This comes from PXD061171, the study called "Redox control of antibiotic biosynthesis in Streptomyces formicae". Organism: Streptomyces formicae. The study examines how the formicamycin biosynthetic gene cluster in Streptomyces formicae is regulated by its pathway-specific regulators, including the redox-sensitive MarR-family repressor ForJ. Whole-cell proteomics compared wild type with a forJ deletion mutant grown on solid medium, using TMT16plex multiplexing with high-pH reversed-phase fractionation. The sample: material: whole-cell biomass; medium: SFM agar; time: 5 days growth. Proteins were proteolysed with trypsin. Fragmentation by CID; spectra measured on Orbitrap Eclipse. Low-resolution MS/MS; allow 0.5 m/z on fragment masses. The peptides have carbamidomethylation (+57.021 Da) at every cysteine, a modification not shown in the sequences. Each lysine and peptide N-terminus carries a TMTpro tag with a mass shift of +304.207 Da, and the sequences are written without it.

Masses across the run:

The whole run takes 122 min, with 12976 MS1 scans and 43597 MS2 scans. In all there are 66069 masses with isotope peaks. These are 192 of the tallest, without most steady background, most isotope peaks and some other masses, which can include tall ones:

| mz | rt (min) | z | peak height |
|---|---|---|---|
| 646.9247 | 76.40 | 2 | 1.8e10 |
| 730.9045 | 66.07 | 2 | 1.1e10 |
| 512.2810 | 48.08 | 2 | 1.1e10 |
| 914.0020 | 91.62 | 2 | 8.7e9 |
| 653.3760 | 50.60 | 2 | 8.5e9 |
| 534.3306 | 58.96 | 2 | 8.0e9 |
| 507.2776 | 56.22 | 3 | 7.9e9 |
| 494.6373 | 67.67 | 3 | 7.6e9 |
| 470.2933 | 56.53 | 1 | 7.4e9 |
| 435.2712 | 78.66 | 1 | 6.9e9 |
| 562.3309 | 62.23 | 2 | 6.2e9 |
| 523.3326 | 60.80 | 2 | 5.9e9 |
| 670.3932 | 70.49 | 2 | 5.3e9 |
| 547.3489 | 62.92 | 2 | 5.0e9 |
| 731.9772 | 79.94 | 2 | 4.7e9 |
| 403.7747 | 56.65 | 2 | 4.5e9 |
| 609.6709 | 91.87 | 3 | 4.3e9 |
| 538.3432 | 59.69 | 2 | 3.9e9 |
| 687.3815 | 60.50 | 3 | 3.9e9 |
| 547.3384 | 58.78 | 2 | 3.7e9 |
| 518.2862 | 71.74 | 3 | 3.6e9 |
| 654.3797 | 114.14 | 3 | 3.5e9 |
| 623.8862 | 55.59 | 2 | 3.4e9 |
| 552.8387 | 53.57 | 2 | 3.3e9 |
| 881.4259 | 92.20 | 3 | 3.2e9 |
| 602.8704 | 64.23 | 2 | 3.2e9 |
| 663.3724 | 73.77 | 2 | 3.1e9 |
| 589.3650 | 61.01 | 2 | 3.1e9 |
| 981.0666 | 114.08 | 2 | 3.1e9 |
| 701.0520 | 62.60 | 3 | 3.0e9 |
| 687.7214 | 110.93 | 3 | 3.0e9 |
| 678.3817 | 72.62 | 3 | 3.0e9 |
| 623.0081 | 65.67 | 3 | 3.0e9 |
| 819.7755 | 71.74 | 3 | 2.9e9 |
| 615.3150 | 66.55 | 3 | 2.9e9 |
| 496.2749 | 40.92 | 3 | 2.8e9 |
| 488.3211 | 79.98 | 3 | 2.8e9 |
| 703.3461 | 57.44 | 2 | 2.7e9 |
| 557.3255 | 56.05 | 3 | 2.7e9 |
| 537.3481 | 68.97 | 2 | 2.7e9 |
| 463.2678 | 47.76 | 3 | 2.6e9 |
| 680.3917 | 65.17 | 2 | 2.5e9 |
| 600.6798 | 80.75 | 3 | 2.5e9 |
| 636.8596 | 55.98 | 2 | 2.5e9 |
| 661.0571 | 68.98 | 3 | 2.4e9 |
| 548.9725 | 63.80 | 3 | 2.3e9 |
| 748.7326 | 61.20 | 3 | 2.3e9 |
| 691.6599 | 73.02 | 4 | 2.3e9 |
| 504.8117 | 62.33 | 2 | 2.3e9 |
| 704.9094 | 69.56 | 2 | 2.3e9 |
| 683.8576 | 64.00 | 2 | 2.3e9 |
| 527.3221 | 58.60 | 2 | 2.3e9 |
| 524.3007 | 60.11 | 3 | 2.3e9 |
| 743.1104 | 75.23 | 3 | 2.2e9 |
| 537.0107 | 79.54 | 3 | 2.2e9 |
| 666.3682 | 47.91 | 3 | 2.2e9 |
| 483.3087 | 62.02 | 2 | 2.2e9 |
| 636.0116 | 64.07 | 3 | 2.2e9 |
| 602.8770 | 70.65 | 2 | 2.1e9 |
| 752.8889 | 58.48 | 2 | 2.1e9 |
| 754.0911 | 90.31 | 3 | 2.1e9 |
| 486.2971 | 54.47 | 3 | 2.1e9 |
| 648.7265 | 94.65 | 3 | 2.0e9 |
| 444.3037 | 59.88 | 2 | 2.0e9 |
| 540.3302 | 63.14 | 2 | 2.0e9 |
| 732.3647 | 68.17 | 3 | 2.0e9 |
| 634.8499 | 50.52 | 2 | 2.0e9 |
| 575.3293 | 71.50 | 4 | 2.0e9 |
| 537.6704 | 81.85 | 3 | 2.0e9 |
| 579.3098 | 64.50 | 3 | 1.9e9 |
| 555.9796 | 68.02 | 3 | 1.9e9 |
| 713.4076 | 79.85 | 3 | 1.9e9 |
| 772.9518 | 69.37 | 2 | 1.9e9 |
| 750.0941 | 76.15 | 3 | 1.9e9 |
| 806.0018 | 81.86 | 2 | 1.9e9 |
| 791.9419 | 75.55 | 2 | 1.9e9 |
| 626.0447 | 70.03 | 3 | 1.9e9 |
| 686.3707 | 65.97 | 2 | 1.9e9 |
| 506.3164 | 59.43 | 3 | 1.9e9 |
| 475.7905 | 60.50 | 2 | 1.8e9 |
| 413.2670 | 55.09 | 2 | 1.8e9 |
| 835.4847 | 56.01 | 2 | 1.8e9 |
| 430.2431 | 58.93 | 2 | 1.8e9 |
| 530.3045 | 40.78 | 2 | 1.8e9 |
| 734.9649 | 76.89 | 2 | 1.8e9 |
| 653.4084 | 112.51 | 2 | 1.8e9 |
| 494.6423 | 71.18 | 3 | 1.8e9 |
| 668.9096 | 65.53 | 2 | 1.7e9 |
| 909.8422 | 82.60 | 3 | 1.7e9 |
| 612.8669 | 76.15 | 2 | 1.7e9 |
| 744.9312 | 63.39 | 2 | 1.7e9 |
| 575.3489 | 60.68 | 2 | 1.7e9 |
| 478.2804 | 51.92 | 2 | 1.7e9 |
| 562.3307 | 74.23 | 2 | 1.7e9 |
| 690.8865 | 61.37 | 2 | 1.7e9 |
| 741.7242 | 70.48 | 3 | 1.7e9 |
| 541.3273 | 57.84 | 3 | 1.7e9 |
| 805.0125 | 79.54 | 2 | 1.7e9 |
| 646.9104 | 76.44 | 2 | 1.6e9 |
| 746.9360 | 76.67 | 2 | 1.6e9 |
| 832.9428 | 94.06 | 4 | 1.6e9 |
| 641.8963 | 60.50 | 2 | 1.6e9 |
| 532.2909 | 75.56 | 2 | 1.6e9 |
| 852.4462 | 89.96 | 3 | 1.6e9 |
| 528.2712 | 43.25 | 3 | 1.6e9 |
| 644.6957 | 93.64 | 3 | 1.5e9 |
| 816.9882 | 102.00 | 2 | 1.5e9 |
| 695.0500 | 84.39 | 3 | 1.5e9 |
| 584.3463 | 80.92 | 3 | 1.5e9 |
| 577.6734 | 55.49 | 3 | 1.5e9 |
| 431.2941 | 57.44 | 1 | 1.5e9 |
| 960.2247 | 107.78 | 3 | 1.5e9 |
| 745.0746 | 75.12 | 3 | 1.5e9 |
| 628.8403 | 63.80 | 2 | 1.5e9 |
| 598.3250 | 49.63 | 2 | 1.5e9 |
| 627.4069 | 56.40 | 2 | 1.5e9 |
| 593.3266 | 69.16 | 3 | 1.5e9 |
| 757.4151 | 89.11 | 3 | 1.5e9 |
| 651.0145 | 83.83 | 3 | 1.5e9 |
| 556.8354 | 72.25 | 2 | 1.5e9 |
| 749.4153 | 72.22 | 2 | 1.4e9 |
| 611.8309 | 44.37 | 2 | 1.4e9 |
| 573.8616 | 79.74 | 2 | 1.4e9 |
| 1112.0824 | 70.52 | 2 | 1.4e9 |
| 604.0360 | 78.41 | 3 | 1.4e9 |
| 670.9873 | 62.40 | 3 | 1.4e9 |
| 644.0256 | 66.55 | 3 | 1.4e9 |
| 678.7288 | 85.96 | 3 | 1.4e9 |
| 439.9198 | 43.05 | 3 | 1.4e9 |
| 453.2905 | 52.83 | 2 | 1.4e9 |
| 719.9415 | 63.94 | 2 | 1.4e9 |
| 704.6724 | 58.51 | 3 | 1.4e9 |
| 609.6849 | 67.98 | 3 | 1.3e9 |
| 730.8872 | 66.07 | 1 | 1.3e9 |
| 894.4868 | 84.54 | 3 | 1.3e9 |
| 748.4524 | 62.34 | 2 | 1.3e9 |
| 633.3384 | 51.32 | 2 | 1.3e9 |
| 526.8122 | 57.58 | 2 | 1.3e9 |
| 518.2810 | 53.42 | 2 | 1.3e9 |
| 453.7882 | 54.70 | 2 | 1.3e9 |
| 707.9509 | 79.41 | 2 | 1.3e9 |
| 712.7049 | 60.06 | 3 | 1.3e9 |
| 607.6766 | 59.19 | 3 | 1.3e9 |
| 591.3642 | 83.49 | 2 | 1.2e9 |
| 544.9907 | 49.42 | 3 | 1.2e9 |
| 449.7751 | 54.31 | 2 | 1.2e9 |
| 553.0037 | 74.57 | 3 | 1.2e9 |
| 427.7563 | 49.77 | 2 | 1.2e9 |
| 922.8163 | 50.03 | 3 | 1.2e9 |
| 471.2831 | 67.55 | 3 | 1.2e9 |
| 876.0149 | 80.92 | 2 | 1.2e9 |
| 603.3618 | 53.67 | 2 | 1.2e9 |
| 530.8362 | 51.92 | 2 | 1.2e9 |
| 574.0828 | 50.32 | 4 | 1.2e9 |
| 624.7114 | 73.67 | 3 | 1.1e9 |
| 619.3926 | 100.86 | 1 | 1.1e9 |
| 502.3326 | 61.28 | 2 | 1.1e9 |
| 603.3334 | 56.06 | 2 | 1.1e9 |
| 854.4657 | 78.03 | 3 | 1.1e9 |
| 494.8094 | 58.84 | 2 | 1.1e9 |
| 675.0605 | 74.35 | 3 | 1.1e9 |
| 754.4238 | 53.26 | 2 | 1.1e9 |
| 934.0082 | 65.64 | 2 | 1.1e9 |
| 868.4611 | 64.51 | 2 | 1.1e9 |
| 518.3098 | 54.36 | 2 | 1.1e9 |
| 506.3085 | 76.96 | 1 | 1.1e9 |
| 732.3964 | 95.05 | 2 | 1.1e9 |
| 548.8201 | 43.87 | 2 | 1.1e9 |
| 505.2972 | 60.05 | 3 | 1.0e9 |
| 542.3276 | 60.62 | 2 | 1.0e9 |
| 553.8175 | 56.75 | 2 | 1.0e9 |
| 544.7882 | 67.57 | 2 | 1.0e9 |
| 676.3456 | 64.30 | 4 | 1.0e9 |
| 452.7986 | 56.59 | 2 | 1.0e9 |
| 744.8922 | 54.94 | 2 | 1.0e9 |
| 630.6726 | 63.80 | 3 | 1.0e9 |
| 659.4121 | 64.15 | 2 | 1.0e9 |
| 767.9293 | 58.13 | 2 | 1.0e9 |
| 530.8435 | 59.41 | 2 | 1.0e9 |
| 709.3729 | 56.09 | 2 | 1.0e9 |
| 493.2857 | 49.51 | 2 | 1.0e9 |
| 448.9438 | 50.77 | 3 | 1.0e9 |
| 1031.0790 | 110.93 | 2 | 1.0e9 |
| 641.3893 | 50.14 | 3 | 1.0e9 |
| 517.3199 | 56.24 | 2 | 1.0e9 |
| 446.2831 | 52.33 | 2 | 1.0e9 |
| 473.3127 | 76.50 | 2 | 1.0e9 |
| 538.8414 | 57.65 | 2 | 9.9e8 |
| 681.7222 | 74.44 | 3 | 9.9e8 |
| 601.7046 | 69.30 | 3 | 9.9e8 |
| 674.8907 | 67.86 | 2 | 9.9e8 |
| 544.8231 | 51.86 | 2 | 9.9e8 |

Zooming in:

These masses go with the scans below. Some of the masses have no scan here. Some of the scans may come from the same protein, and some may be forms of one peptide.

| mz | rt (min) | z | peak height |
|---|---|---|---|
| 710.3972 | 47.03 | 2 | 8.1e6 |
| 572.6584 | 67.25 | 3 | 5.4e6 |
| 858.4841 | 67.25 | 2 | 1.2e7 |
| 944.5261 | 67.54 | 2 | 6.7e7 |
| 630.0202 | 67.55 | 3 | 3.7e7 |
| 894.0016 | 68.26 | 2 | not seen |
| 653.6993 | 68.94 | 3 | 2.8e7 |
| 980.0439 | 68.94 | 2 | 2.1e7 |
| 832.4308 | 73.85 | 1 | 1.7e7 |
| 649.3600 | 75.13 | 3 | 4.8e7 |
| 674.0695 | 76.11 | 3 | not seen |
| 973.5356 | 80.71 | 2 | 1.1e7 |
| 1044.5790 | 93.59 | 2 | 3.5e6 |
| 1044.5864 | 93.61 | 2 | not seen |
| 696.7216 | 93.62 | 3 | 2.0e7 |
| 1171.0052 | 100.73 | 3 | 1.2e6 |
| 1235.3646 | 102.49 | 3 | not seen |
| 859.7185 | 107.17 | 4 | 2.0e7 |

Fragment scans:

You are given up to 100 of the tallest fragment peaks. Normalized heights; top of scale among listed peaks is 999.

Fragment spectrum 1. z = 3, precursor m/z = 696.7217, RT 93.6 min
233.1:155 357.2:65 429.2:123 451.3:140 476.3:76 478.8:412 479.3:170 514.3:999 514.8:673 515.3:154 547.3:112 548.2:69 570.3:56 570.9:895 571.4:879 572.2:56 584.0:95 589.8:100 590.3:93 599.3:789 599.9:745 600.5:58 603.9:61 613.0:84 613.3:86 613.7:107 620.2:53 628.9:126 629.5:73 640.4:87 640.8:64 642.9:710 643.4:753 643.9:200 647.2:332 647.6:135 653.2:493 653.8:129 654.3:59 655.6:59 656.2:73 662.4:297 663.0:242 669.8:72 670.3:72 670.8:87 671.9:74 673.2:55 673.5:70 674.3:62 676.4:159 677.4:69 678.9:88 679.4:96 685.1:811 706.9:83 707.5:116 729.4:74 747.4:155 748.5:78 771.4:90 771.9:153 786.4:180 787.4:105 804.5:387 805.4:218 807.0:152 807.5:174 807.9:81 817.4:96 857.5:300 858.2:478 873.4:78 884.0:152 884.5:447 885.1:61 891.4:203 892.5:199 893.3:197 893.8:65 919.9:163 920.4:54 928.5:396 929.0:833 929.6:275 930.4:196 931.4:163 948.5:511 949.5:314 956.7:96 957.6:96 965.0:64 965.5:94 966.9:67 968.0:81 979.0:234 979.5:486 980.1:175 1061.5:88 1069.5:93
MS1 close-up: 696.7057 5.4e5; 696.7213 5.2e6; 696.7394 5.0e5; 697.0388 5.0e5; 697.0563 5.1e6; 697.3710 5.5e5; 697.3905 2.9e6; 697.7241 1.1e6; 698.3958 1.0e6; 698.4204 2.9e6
Possible identities:
1. VGEPVAVALGSGAEATAATL	good
From: Electron transfer flavoprotein, alpha subunit (KY5_0896c, A0A291Q368)
Annotation:
233.1,y2 +TL
476.3,y5 +TAA
547.3,y6 +A
676.4,y7 +E
747.4,y8 +A
804.5,y9 +G
891.4,y10 +S
948.5,y11 +G
1061.5,y12 +L
590.3,b3 +VGE
956.7,b7
599.3,b10^2+ +ALG
642.9,b11^2+ +S
706.9,b13^2+ +GA
771.4,b14^2+ +E
807.0,b15^2+ +A
929.0,b18^2+ +TAA
979.0,b19^2+ +T
357.2,y4-H2O
729.4,y8-H2O
873.4,y10-H2O
786.4,b5 or y9-H2O
857.5,b6 or b16^2+
677.4,y7 13C
748.5,y8 13C
805.4,y9 13C
949.5,y11 13C

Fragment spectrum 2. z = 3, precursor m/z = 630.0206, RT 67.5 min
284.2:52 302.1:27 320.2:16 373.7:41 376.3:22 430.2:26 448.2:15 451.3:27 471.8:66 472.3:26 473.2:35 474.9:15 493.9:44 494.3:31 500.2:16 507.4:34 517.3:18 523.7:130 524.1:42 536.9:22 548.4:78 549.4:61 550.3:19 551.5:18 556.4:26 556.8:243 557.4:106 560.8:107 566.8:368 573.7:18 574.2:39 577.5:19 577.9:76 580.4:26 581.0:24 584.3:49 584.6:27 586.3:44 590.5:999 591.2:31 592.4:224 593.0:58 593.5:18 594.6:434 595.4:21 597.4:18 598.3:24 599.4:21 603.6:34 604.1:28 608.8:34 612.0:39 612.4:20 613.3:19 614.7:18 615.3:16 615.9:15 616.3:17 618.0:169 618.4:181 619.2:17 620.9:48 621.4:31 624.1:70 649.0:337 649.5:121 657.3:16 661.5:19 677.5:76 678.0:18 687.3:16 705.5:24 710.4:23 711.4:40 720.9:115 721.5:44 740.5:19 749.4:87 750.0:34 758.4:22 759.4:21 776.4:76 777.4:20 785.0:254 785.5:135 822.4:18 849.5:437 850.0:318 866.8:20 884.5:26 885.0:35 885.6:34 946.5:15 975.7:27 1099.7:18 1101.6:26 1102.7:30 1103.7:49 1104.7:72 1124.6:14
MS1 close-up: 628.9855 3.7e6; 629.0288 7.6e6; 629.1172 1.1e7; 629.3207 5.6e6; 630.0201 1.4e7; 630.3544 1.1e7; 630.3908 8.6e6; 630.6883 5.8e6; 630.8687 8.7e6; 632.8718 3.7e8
Possible identities:
1. RVGEPVAVALGSGAEAT	firm
From: Electron transfer flavoprotein, alpha subunit (KY5_0896c, A0A291Q368)
Annotation:
592.4,y7
705.5,y8 +L
556.8,b8^2+
649.0,b10^2+ +AL
720.9,b12^2+ +GS
749.4,b13^2+ +G
785.0,b14^2+ +A
849.5,b15^2+ +E

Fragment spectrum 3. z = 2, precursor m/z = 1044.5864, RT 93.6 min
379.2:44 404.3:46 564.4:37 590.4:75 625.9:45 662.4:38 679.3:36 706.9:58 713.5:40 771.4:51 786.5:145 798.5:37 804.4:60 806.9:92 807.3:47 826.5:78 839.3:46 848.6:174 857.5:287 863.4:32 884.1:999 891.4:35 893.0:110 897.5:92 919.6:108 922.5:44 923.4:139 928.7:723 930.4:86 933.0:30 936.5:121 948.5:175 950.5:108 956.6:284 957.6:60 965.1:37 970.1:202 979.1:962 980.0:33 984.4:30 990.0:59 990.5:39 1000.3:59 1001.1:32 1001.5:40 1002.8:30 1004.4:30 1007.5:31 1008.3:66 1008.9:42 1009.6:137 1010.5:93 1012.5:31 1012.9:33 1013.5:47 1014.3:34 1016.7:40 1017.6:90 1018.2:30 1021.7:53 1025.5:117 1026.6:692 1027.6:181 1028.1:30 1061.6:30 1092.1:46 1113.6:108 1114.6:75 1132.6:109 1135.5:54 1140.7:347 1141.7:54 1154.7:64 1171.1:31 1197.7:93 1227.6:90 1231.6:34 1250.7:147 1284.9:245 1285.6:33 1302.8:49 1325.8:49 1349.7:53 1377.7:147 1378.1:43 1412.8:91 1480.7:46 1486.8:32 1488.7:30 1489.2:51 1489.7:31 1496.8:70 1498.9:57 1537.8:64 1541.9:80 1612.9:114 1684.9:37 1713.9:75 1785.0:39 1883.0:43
The same neutral mass as scan 1, in a different charge state and at about the same time. The peaks in common include scan 1's b3, b7, y9, y10, y11 and y12.
Possible identities:
1. VGEPVAVALGSGAEATAATL	good
From: Electron transfer flavoprotein, alpha subunit (KY5_0896c, A0A291Q368)
Annotation:
804.4,y9
891.4,y10 +S
948.5,y11 +G
1061.6,y12 +L
1132.6,y13 +A
1231.6,y14 +V
1302.8,y15 +A
1498.9,y17 +PV
1684.9,y19 +GE
404.3,b1 +V
590.4,b3 +GE
786.5,b5 +PV
857.5,b6 +A
956.6,b7 +V
1140.7,b9 +AL
1197.7,b10 +G
1284.9,b11 +S
1412.8,b13 +GA
1541.9,b14 +E
1612.9,b15 +A
1713.9,b16 +T
1785.0,b17 +A
930.4,y11-H2O
1480.7,y17-H2O
1009.6,b8-H2O
928.7,a7
957.6,b7 13C
1010.5,b8-H2O 13C
1141.7,b9 13C

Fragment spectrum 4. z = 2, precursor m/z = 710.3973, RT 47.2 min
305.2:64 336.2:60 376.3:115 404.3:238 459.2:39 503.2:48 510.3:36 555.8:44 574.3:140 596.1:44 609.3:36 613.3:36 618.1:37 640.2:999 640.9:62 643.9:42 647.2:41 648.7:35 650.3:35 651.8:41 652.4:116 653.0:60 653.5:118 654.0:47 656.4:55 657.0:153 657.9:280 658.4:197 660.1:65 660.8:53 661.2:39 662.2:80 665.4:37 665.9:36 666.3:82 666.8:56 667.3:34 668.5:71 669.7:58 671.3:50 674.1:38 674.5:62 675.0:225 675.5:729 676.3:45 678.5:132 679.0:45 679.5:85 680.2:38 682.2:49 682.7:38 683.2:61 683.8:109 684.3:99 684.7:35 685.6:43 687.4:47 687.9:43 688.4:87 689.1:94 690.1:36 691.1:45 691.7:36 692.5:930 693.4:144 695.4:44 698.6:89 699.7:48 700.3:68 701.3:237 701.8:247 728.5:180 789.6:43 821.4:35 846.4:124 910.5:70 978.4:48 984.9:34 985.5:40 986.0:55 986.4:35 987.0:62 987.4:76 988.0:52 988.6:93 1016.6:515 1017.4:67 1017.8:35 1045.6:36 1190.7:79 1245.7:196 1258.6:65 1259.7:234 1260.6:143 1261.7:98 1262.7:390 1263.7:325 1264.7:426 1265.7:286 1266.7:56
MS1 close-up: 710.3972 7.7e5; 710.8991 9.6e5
Possible identities:
1. VGITNQAGAER	firm
From: Transcriptional regulator, TetR family (KY5_2786, A0A291Q8Q1)
Annotation:
503.2,y5
846.4,y8 +TNQ
1016.6,y10 +GI
404.3,b1 +V
574.3,b3 +GI
675.5,b4 +T
789.6,b5 +N
988.6,b7 +QA
1045.6,b8 +G
1245.7,b10 +AE
613.3,y6-H2O
658.4,b4-NH3
376.3,a1
701.3,prec-H2O^2+
1017.4,y10 13C

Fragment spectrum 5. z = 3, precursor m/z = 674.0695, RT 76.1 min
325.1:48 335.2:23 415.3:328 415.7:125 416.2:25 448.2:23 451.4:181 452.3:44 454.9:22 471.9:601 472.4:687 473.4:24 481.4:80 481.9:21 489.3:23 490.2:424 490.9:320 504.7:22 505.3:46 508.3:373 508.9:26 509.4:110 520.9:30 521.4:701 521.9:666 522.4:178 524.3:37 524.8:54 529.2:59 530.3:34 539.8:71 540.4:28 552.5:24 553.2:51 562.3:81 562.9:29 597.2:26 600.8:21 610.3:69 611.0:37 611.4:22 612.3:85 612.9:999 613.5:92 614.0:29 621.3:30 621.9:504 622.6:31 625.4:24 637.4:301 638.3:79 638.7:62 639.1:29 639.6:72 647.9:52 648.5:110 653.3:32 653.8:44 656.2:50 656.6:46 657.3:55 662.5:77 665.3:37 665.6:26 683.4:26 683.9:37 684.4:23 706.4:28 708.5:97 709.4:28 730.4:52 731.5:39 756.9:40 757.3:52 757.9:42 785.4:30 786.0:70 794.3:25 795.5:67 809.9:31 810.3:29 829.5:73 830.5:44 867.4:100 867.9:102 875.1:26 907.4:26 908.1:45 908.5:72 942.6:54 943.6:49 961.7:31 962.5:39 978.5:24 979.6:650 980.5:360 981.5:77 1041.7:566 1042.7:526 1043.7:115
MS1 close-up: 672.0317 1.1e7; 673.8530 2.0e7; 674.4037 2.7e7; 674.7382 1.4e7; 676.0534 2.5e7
Possible identities:
1. VSPAAVLVPSSAEGK	firm
From: Electron transfer flavoprotein, alpha subunit (KY5_0896c, A0A291Q368)
Annotation:
451.4,y1 +K
508.3,y2 +G
637.4,y3 +E
708.5,y4 +A
795.5,y5 +S
979.6,y7 +PS
490.2,y7^2+
730.4,b5
829.5,b6 +V
942.6,b7 +L
471.9,b7^2+
1041.7,b8 +V
521.4,b8^2+
613.5,b10^2+ +PS
481.4,y7-H2O^2+
452.3,y1 13C
638.3,y3 13C
709.4,y4 13C
830.5,b6 13C
980.5,y7 13C

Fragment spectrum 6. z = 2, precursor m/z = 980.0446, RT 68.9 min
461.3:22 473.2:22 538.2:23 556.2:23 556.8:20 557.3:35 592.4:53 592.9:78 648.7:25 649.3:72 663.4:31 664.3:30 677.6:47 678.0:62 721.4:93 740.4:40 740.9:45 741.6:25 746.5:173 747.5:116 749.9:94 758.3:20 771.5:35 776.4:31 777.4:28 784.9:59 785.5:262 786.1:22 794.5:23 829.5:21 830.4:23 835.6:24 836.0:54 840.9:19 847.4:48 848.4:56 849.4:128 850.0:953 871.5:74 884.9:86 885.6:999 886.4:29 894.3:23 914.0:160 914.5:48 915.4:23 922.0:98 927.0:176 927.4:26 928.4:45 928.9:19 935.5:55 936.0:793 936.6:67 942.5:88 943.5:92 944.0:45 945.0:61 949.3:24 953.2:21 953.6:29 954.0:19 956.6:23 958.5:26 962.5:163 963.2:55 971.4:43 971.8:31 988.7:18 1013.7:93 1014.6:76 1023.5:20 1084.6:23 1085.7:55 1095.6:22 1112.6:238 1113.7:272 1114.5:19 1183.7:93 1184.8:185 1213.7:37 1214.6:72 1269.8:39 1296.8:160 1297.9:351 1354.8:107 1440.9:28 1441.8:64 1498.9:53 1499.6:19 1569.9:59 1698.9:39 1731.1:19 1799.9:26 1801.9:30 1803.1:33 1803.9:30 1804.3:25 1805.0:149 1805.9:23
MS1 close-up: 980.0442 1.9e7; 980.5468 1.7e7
Compared with scan 2, this peptide measures about 71.03 Da heavier. The peaks in common include that scan's b12^2+ and b15^2+. Shifted by that mass: scan 2's y7 to 663.4 (y8 here), y8 to 776.4 (y9 here).
Possible identities:
1. RVGEPVAVALGSGAEATA	firm
From: Electron transfer flavoprotein, alpha subunit (KY5_0896c, A0A291Q368)
Annotation:
663.4,y8
776.4,y9 +L
847.4,y10 +A
1213.7,y14
1498.9,y17 +VGE
461.3,b1 +R
746.5,b4 +VGE
942.5,b6 +PV
1013.7,b7 +A
1112.6,b8 +V
1183.7,b9 +A
1296.8,b10 +L
1440.9,b12 +GS
721.4,b12^2+
849.4,b15^2+ +GAE
884.9,b16^2+ +A
936.0,b17^2+ +T
758.3,y9-H2O
829.5,y10-H2O
928.4,y11-H2O
1095.6,b8-NH3
914.5,a6
1084.6,a8
1014.6,b7 13C

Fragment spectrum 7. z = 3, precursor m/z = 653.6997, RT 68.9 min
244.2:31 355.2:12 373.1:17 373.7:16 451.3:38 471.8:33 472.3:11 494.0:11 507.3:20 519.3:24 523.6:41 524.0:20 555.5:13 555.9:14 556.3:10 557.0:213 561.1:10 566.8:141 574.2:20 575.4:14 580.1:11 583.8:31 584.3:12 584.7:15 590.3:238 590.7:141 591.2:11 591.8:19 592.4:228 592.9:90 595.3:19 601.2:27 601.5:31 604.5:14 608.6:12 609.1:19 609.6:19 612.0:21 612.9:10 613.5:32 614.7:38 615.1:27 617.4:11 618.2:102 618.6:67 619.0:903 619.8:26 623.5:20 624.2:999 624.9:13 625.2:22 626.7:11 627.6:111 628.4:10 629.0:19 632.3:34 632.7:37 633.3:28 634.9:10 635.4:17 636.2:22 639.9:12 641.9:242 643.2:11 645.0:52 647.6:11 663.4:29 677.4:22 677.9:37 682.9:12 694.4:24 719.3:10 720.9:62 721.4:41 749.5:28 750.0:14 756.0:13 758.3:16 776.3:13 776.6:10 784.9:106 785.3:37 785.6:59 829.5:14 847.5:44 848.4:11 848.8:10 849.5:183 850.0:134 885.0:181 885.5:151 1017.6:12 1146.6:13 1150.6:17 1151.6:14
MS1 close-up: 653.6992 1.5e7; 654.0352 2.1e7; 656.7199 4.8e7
The same neutral mass as scan 6, at another charge and at about the same time. Recurring here: scan 6's b12^2+, b15^2+, b16^2+, y8 and y10.
Possible identities:
1. RVGEPVAVALGSGAEATA	firm
From: Electron transfer flavoprotein, alpha subunit (KY5_0896c, A0A291Q368)
Annotation:
519.3,y6
663.4,y8 +GS
847.5,y10 +AL
471.8,b6^2+
507.3,b7^2+ +A
557.0,b8^2+ +V
592.4,b9^2+ +A
677.4,b11^2+ +LG
720.9,b12^2+ +S
749.5,b13^2+ +G
784.9,b14^2+ +A
849.5,b15^2+ +E
885.0,b16^2+ +A
624.2,b17^3+ +T
244.2,y3-H2O
848.4,y10 13C

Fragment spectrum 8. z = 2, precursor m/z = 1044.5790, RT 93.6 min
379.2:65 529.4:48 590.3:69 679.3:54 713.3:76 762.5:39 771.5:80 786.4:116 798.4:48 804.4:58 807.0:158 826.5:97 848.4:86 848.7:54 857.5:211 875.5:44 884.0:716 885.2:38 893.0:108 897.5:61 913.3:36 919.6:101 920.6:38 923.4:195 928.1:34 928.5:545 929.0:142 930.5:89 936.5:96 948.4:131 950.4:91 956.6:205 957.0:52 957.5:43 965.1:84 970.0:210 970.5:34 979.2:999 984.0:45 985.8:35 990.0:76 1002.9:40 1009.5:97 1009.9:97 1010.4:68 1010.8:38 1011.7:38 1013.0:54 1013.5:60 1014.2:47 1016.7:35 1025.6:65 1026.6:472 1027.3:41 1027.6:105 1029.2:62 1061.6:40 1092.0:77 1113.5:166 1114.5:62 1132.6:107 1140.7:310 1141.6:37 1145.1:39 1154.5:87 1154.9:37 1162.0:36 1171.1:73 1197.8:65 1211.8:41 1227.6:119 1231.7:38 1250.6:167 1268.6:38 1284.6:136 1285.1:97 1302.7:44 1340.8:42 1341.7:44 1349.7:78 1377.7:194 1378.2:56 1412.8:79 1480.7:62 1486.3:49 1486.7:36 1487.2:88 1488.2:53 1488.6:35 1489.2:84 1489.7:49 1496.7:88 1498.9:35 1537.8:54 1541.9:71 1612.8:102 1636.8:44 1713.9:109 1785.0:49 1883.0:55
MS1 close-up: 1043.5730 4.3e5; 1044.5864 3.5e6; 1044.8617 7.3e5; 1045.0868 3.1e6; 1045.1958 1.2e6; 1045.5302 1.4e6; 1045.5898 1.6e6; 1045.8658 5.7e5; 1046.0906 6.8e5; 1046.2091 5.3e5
Same neutral mass as scan 1, in a different charge state and at about the same time. Recurring here: scan 1's b3, b7, y9, y11 and y12.
Possible identities:
1. VGEPVAVALGSGAEATAATL	firm
From: Electron transfer flavoprotein, alpha subunit (KY5_0896c, A0A291Q368)
Annotation:
804.4,y9
948.4,y11 +GS
1061.6,y12 +L
1132.6,y13 +A
1231.7,y14 +V
1302.7,y15 +A
1498.9,y17 +PV
590.3,b3 +VGE
786.4,b5 +PV
857.5,b6 +A
956.6,b7 +V
1027.6,b8 +A
1140.7,b9 +L
1197.8,b10 +G
1341.7,b12 +SG
1412.8,b13 +A
1541.9,b14 +E
1612.8,b15 +A
1713.9,b16 +T
1785.0,b17 +A
529.4,y6-H2O
930.5,y11-H2O
1480.7,y17-H2O
1009.5,b8-H2O
928.5,a7
1284.6,b11 or y15-H2O
1141.6,b9 13C

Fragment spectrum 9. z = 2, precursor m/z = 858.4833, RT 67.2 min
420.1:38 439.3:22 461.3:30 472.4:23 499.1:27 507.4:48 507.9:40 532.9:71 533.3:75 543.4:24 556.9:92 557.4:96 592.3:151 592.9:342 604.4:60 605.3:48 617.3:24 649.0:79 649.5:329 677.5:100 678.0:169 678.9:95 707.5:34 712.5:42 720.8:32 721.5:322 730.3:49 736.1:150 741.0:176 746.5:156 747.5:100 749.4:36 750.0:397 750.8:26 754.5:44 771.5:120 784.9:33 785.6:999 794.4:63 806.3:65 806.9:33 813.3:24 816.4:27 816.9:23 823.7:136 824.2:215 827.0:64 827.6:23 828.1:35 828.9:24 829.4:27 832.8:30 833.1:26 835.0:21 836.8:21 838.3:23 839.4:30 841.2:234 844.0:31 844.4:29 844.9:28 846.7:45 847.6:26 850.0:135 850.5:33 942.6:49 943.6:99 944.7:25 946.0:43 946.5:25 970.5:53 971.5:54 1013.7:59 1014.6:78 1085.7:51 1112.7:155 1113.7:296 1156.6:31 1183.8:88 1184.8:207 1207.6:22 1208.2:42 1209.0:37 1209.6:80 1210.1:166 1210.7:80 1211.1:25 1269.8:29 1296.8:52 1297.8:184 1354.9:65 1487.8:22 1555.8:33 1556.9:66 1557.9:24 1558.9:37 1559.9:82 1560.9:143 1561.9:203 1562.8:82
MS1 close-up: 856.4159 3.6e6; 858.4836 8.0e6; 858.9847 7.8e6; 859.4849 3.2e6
Relative to scan 2, this peptide measures about 172.09 Da lighter. The peaks in common include that scan's b8^2+. Moved by the same mass: that scan's y7 to 420.1 (y5 here), y8 to 533.3 (y6 here).
Possible identities:
1. RVGEPVAVALGSGAE	firm
From: Electron transfer flavoprotein, alpha subunit (KY5_0896c, A0A291Q368)
Annotation:
420.1,y5
533.3,y6 +L
604.4,y7 +A
970.5,y11
1156.6,y13 +GE
461.3,b1 +R
617.3,b3 +VG
746.5,b4 +E
942.6,b6 +PV
1013.7,b7 +A
1112.7,b8 +V
556.9,b8^2+
1183.8,b9 +A
592.3,b9^2+
1296.8,b10 +L
677.5,b11^2+ +G
543.4,b2-NH3

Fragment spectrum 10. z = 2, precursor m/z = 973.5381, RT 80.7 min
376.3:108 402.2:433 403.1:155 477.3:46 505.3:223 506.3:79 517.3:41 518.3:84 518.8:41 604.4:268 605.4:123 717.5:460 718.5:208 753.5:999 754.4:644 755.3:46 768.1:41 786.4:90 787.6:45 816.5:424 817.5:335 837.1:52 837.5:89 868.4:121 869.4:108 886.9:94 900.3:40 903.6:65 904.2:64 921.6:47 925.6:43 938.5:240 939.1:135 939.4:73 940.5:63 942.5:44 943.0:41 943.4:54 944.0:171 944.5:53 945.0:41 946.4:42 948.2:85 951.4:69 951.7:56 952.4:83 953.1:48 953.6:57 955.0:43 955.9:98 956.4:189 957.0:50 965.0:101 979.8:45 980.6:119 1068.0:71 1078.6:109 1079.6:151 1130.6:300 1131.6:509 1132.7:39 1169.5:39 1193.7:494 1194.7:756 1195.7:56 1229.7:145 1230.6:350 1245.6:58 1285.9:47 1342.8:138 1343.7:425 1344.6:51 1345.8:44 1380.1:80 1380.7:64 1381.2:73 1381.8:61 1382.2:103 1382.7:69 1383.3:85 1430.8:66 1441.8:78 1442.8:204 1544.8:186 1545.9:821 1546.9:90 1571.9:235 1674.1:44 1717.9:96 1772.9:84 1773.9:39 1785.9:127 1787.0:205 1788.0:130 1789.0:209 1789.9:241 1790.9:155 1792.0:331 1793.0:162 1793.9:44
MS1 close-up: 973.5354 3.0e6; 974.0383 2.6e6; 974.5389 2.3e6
Possible identities:
1. AEVLVYVDHVDGAVR	firm
From: Electron transfer flavoprotein, alpha subunit (KY5_0896c, A0A291Q368)
Annotation:
402.2,y4
517.3,y5 +D
753.5,y7 +HV
868.4,y8 +D
1130.6,y10 +YV
1229.7,y11 +V
1342.8,y12 +L
1441.8,y13 +V
376.3,b1 +A
505.3,b2 +E
604.4,b3 +V
717.5,b4 +L
816.5,b5 +V
1078.6,b7 +YV
1193.7,b8 +D
1544.8,b11 +HVD
477.3,a2
951.7,a6
403.1,y4 13C
506.3,b2 13C
605.4,b3 13C
718.5,b4 13C

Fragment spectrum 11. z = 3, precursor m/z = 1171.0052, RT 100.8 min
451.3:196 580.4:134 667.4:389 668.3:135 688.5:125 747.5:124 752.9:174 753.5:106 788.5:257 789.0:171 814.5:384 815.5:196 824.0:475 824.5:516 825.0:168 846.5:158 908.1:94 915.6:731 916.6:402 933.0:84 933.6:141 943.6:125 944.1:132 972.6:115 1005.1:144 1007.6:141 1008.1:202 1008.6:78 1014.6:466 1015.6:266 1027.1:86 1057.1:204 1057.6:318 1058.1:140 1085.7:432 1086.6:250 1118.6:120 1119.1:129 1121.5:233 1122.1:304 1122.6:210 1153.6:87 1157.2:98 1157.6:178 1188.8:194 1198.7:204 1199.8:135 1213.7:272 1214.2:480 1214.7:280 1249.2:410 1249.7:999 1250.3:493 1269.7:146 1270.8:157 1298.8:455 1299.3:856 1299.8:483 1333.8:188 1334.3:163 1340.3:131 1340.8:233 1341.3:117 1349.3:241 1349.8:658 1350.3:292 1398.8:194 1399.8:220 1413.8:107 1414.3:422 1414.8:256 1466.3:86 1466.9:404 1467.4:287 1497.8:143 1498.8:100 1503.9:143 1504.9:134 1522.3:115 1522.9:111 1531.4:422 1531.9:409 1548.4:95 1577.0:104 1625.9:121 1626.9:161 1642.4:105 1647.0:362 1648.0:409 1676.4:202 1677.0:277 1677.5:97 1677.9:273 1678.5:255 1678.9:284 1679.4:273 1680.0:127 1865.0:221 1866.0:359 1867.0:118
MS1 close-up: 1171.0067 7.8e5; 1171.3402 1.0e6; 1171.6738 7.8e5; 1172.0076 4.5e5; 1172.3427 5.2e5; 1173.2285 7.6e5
Possible identities:
1. VKPNSAAVEAAPAAGAVEALAVTFSEK	firm
From: Electron transfer flavoprotein, alpha subunit (KY5_0896c, A0A291Q368)
Annotation:
451.3,y1 +K
580.4,y2 +E
667.4,y3 +S
814.5,y4 +F
915.6,y5 +T
1014.6,y6 +V
1085.7,y7 +A
1198.7,y8 +L
1269.7,y9 +A
1398.8,y10 +E
1497.8,y11 +V
1625.9,y13 +GA
1865.0,y16 +PAA
933.0,y16^2+
1153.6,y21^2+
688.5,b8^2+
752.9,b9^2+ +E
788.5,b10^2+ +A
1647.0,b11 +A
824.0,b11^2+
908.1,b13^2+ +PA
943.6,b14^2+ +A
1007.6,b16^2+ +GA
1057.1,b17^2+ +V
1122.1,b18^2+ +E
1157.6,b19^2+ +A
1213.7,b20^2+ +L
1249.7,b21^2+ +A
1298.8,b22^2+ +V
1349.3,b23^2+ +T
1188.8,b6-NH3
1340.3,b23-H2O^2+
1413.8,b24-H2O^2+
668.3,y3 13C
815.5,y4 13C
916.6,y5 13C
1015.6,y6 13C
1086.6,y7 13C
1199.8,y8 13C
1498.8,y11 13C
1648.0,b11 13C

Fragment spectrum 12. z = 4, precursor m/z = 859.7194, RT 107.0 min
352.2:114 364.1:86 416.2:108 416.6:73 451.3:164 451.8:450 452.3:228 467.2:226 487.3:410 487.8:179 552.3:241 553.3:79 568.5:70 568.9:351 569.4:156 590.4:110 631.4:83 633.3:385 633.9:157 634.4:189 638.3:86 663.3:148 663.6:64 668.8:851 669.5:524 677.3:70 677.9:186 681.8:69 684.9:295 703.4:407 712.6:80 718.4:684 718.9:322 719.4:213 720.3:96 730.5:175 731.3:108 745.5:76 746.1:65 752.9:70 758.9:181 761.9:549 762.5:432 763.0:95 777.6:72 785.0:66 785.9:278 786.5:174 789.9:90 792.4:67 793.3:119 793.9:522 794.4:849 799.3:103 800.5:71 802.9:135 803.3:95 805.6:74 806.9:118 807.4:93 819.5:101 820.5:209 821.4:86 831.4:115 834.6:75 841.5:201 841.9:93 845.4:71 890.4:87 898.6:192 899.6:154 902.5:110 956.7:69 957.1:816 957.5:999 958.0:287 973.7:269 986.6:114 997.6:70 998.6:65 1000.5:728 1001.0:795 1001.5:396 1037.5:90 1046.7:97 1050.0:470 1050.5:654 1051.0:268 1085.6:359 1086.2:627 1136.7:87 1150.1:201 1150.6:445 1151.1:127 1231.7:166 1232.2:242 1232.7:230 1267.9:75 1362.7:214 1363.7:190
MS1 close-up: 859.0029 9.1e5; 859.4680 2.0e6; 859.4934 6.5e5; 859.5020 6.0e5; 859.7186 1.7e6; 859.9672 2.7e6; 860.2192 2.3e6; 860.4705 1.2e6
Possible identities:
1. VDALQAAYEAVSPAAVLVPSSAEGKEIAA	good
From: Electron transfer flavoprotein, alpha subunit (KY5_0896c, A0A291Q368)
Annotation:
957.5,y17^2+
1001.0,y18^2+ +S
1050.5,y19^2+ +V
1150.6,y21^2+ +EA
1232.2,y22^2+ +Y
1267.9,y23^2+ +A
590.4,b3 +VDA
703.4,b4 +L
831.4,b5 +Q
902.5,b6 +A
973.7,b7 +A
1136.7,b8 +Y
1085.6,b19^2+

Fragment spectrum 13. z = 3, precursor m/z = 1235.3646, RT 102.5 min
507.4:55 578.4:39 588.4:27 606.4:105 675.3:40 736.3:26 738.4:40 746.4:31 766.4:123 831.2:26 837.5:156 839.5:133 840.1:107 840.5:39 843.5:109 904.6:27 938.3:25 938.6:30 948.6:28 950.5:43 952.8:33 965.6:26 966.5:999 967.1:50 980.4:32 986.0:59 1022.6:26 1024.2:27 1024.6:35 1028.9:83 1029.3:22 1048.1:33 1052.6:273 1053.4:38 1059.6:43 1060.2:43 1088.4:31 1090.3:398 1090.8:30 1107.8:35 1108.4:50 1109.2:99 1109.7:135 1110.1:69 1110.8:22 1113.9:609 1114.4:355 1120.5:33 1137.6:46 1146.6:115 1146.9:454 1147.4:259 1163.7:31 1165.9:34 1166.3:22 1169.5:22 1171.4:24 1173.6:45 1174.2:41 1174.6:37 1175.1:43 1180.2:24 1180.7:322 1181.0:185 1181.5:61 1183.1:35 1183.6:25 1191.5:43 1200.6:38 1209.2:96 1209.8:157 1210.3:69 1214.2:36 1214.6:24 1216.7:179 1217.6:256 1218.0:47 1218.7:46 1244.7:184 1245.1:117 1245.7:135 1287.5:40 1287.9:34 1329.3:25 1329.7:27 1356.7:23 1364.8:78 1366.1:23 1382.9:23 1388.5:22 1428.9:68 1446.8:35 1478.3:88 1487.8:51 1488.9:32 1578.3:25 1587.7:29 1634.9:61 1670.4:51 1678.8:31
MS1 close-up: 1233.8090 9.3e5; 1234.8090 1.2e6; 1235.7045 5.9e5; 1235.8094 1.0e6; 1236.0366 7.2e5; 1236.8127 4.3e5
Possible identities:
1. VSSGTPVITVKPNSAAVEAAPAAGAVEALAVTF	good
From: Electron transfer flavoprotein, alpha subunit (KY5_0896c, A0A291Q368)
Annotation:
1216.7,y13
1487.8,y16 +EAA
578.4,b3 +VSS
736.3,b5 +GT
1146.6,b9
839.5,b11^2+ +VK
1109.2,b17^2+
1209.2,b19^2+ +EA
1244.7,b20^2+ +A
1478.3,b26^2+
1488.9,y16 13C

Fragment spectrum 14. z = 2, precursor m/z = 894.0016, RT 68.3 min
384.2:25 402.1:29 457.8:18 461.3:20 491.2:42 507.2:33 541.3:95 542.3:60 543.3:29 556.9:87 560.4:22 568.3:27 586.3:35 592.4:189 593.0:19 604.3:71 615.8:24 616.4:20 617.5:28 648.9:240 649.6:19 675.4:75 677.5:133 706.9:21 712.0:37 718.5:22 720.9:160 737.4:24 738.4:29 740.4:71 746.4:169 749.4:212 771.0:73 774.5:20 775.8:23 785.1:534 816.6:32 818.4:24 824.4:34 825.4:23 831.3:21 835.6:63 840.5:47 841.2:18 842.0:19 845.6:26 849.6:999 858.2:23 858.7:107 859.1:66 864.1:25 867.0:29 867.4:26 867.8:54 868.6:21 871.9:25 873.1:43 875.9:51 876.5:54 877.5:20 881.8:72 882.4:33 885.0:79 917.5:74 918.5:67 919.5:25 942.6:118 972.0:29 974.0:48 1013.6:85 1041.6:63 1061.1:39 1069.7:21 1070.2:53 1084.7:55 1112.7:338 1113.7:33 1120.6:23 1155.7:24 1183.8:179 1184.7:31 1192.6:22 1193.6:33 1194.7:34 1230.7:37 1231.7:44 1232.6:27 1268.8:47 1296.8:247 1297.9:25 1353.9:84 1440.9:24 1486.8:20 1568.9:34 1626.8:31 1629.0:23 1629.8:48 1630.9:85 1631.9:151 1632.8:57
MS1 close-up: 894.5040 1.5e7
Relative to scan 9, this peptide measures about 71.04 Da heavier. Shared peaks include that scan's b6, b7, b8, b8^2+, b9, b9^2+, b10 and b11^2+. Shifted by that mass: that scan's y5 to 491.2 (y6 here), y6 to 604.3 (y7 here), y7 to 675.4 (y8 here), y11 to 1041.6 (y12 here).
Possible identities:
1. RVGEPVAVALGSGAEA	firm
From: Electron transfer flavoprotein, alpha subunit (KY5_0896c, A0A291Q368)
Annotation:
491.2,y6
604.3,y7 +L
675.4,y8 +A
774.5,y9 +V
1041.6,y12 +PVA
461.3,b1 +R
560.4,b2 +V
617.5,b3 +G
746.4,b4 +E
942.6,b6 +PV
1013.6,b7 +A
1112.7,b8 +V
556.9,b8^2+
1183.8,b9 +A
592.4,b9^2+
1296.8,b10 +L
648.9,b10^2+
1353.9,b11 +G
677.5,b11^2+
1440.9,b12 +S
720.9,b12^2+
749.4,b13^2+ +G
1568.9,b14 +A
785.1,b14^2+
849.6,b15^2+ +E
586.3,y7-H2O
718.5,a4
1084.7,a8
1268.8,a10
885.0,prec-H2O^2+
1113.7,b8 13C
1184.7,b9 13C
1297.9,b10 13C

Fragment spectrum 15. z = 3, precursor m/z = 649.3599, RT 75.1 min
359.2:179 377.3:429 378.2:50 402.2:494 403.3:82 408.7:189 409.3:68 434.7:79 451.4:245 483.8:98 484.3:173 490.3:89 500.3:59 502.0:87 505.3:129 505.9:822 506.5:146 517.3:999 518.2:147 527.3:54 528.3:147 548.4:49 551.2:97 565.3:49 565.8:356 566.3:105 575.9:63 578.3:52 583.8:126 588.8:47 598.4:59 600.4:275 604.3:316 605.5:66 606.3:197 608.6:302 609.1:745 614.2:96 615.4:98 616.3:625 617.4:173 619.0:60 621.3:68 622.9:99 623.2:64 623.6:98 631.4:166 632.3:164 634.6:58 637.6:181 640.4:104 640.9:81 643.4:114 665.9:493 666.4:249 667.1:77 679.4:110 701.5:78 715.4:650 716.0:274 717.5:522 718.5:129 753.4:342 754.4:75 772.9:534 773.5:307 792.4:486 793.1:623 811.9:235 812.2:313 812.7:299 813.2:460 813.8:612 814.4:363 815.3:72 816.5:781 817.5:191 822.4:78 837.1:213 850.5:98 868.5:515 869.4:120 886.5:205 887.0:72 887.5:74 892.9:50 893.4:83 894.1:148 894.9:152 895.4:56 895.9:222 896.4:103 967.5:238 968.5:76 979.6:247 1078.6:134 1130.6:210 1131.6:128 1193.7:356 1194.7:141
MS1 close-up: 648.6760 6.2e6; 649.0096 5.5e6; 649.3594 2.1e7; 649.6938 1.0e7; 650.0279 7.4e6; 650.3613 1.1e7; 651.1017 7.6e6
The same neutral mass as scan 10, in a different charge state, but 6 min earlier. Recurring here: scan 10's b5, b7, b8, y4, y5, y7, y8 and y10.
Possible identities:
1. AEVLVYVDHVDGAVR	firm
From: Electron transfer flavoprotein, alpha subunit (KY5_0896c, A0A291Q368)
Annotation:
402.2,y4
517.3,y5 +D
616.3,y6 +V
753.4,y7 +H
377.3,y7^2+
868.5,y8 +D
434.7,y8^2+
967.5,y9 +V
484.3,y9^2+
1130.6,y10 +Y
565.8,y10^2+
615.4,y11^2+ +V
505.3,b2 +AE
604.3,b3 +V
717.5,b4 +L
816.5,b5 +V
979.6,b6 +Y
1078.6,b7 +V
1193.7,b8 +D
665.9,b9^2+ +H
715.4,b10^2+ +V
772.9,b11^2+ +D
837.1,b13^2+ +GA
886.5,b14^2+ +V
500.3,y5-NH3
598.4,y6-H2O
403.3,y4 13C
518.2,y5 13C
605.5,b3 13C
617.4,y6 13C
718.5,b4 13C
754.4,y7 13C
817.5,b5 13C
869.4,y8 13C
968.5,y9 13C
1131.6,y10 13C
1194.7,b8 13C

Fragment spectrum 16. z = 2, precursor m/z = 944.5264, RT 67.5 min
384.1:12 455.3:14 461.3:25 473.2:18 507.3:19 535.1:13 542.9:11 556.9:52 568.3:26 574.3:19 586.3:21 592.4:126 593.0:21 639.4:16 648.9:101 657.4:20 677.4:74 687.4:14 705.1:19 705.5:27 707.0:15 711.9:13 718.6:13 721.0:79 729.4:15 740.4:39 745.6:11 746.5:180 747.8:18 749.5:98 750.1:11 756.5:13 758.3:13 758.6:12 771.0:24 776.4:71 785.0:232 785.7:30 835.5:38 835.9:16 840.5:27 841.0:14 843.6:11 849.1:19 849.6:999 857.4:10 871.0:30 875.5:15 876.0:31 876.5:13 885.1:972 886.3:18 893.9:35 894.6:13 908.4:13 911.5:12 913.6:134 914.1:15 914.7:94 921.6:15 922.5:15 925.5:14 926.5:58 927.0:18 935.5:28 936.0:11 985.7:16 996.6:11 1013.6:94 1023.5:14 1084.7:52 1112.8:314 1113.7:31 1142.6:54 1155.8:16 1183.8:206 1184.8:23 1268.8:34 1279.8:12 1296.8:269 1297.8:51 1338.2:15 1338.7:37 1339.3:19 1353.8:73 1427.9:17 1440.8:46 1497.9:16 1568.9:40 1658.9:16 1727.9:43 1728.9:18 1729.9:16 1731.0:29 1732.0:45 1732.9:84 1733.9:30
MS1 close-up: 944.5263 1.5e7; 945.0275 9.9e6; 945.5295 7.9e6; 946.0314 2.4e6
Same neutral mass as scan 2, at another charge and at about the same time. Shared peaks include that scan's b8^2+, b10^2+, b12^2+, b13^2+, b14^2+, b15^2+, y7 and y8.
Possible identities:
1. RVGEPVAVALGSGAEAT	firm
From: Electron transfer flavoprotein, alpha subunit (KY5_0896c, A0A291Q368)
Annotation:
592.4,y7
705.5,y8 +L
776.4,y9 +A
1142.6,y13
461.3,b1 +R
746.5,b4 +VGE
1013.6,b7 +PVA
1112.8,b8 +V
556.9,b8^2+
1183.8,b9 +A
1296.8,b10 +L
648.9,b10^2+
1353.8,b11 +G
677.4,b11^2+
1440.8,b12 +S
721.0,b12^2+
749.5,b13^2+ +G
1568.9,b14 +A
785.0,b14^2+
849.6,b15^2+ +E
885.1,b16^2+ +A
1084.7,a8
1268.8,a10
935.5,prec-H2O^2+
1113.7,b8 13C
1184.8,b9 13C
1297.8,b10 13C

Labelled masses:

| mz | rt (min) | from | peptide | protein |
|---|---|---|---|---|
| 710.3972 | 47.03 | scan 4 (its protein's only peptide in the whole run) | VGITNQAGAER | Transcriptional regulator, TetR family (A0A291Q8Q1) (rests on one peptide) |
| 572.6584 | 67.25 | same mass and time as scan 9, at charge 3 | RVGEPVAVALGSGAE | Electron transfer flavoprotein, alpha subunit (A0A291Q368) |
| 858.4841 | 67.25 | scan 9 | RVGEPVAVALGSGAE | Electron transfer flavoprotein, alpha subunit (A0A291Q368) |
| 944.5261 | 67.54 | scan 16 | RVGEPVAVALGSGAEAT | Electron transfer flavoprotein, alpha subunit (A0A291Q368) |
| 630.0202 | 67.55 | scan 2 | RVGEPVAVALGSGAEAT | Electron transfer flavoprotein, alpha subunit (A0A291Q368) |
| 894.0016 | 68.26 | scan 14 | RVGEPVAVALGSGAEA | Electron transfer flavoprotein, alpha subunit (A0A291Q368) |
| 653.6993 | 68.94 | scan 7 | RVGEPVAVALGSGAEATA | Electron transfer flavoprotein, alpha subunit (A0A291Q368) |
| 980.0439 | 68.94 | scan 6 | RVGEPVAVALGSGAEATA | Electron transfer flavoprotein, alpha subunit (A0A291Q368) |
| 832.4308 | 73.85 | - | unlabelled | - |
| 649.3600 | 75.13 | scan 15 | AEVLVYVDHVDGAVR | Electron transfer flavoprotein, alpha subunit (A0A291Q368) |
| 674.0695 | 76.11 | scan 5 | VSPAAVLVPSSAEGK | Electron transfer flavoprotein, alpha subunit (A0A291Q368) |
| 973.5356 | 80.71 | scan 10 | AEVLVYVDHVDGAVR | Electron transfer flavoprotein, alpha subunit (A0A291Q368) |
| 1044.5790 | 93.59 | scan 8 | VGEPVAVALGSGAEATAATL | Electron transfer flavoprotein, alpha subunit (A0A291Q368) |
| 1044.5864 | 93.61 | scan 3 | VGEPVAVALGSGAEATAATL | Electron transfer flavoprotein, alpha subunit (A0A291Q368) |
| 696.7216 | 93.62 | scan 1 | VGEPVAVALGSGAEATAATL | Electron transfer flavoprotein, alpha subunit (A0A291Q368) |
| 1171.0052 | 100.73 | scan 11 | VKPNSAAVEAAPAAGAVEALAVTFSEK | Electron transfer flavoprotein, alpha subunit (A0A291Q368) |
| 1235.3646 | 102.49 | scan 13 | VSSGTPVITVKPNSAAVEAAPAAGAVEALAVTF | Electron transfer flavoprotein, alpha subunit (A0A291Q368) |
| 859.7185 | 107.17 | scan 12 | VDALQAAYEAVSPAAVLVPSSAEGKEIAA | Electron transfer flavoprotein, alpha subunit (A0A291Q368) |

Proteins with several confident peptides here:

- Scans 1, 2, 3, 5, 6, 7, 8, 9, 10, 11, 12, 13, 14, 15 and 16: 10 peptides of Electron transfer flavoprotein, alpha subunit (KY5_0896c, A0A291Q368). These scans cover residues 2-16, 28-48, 73-101 and 142-177 of its 320 residues.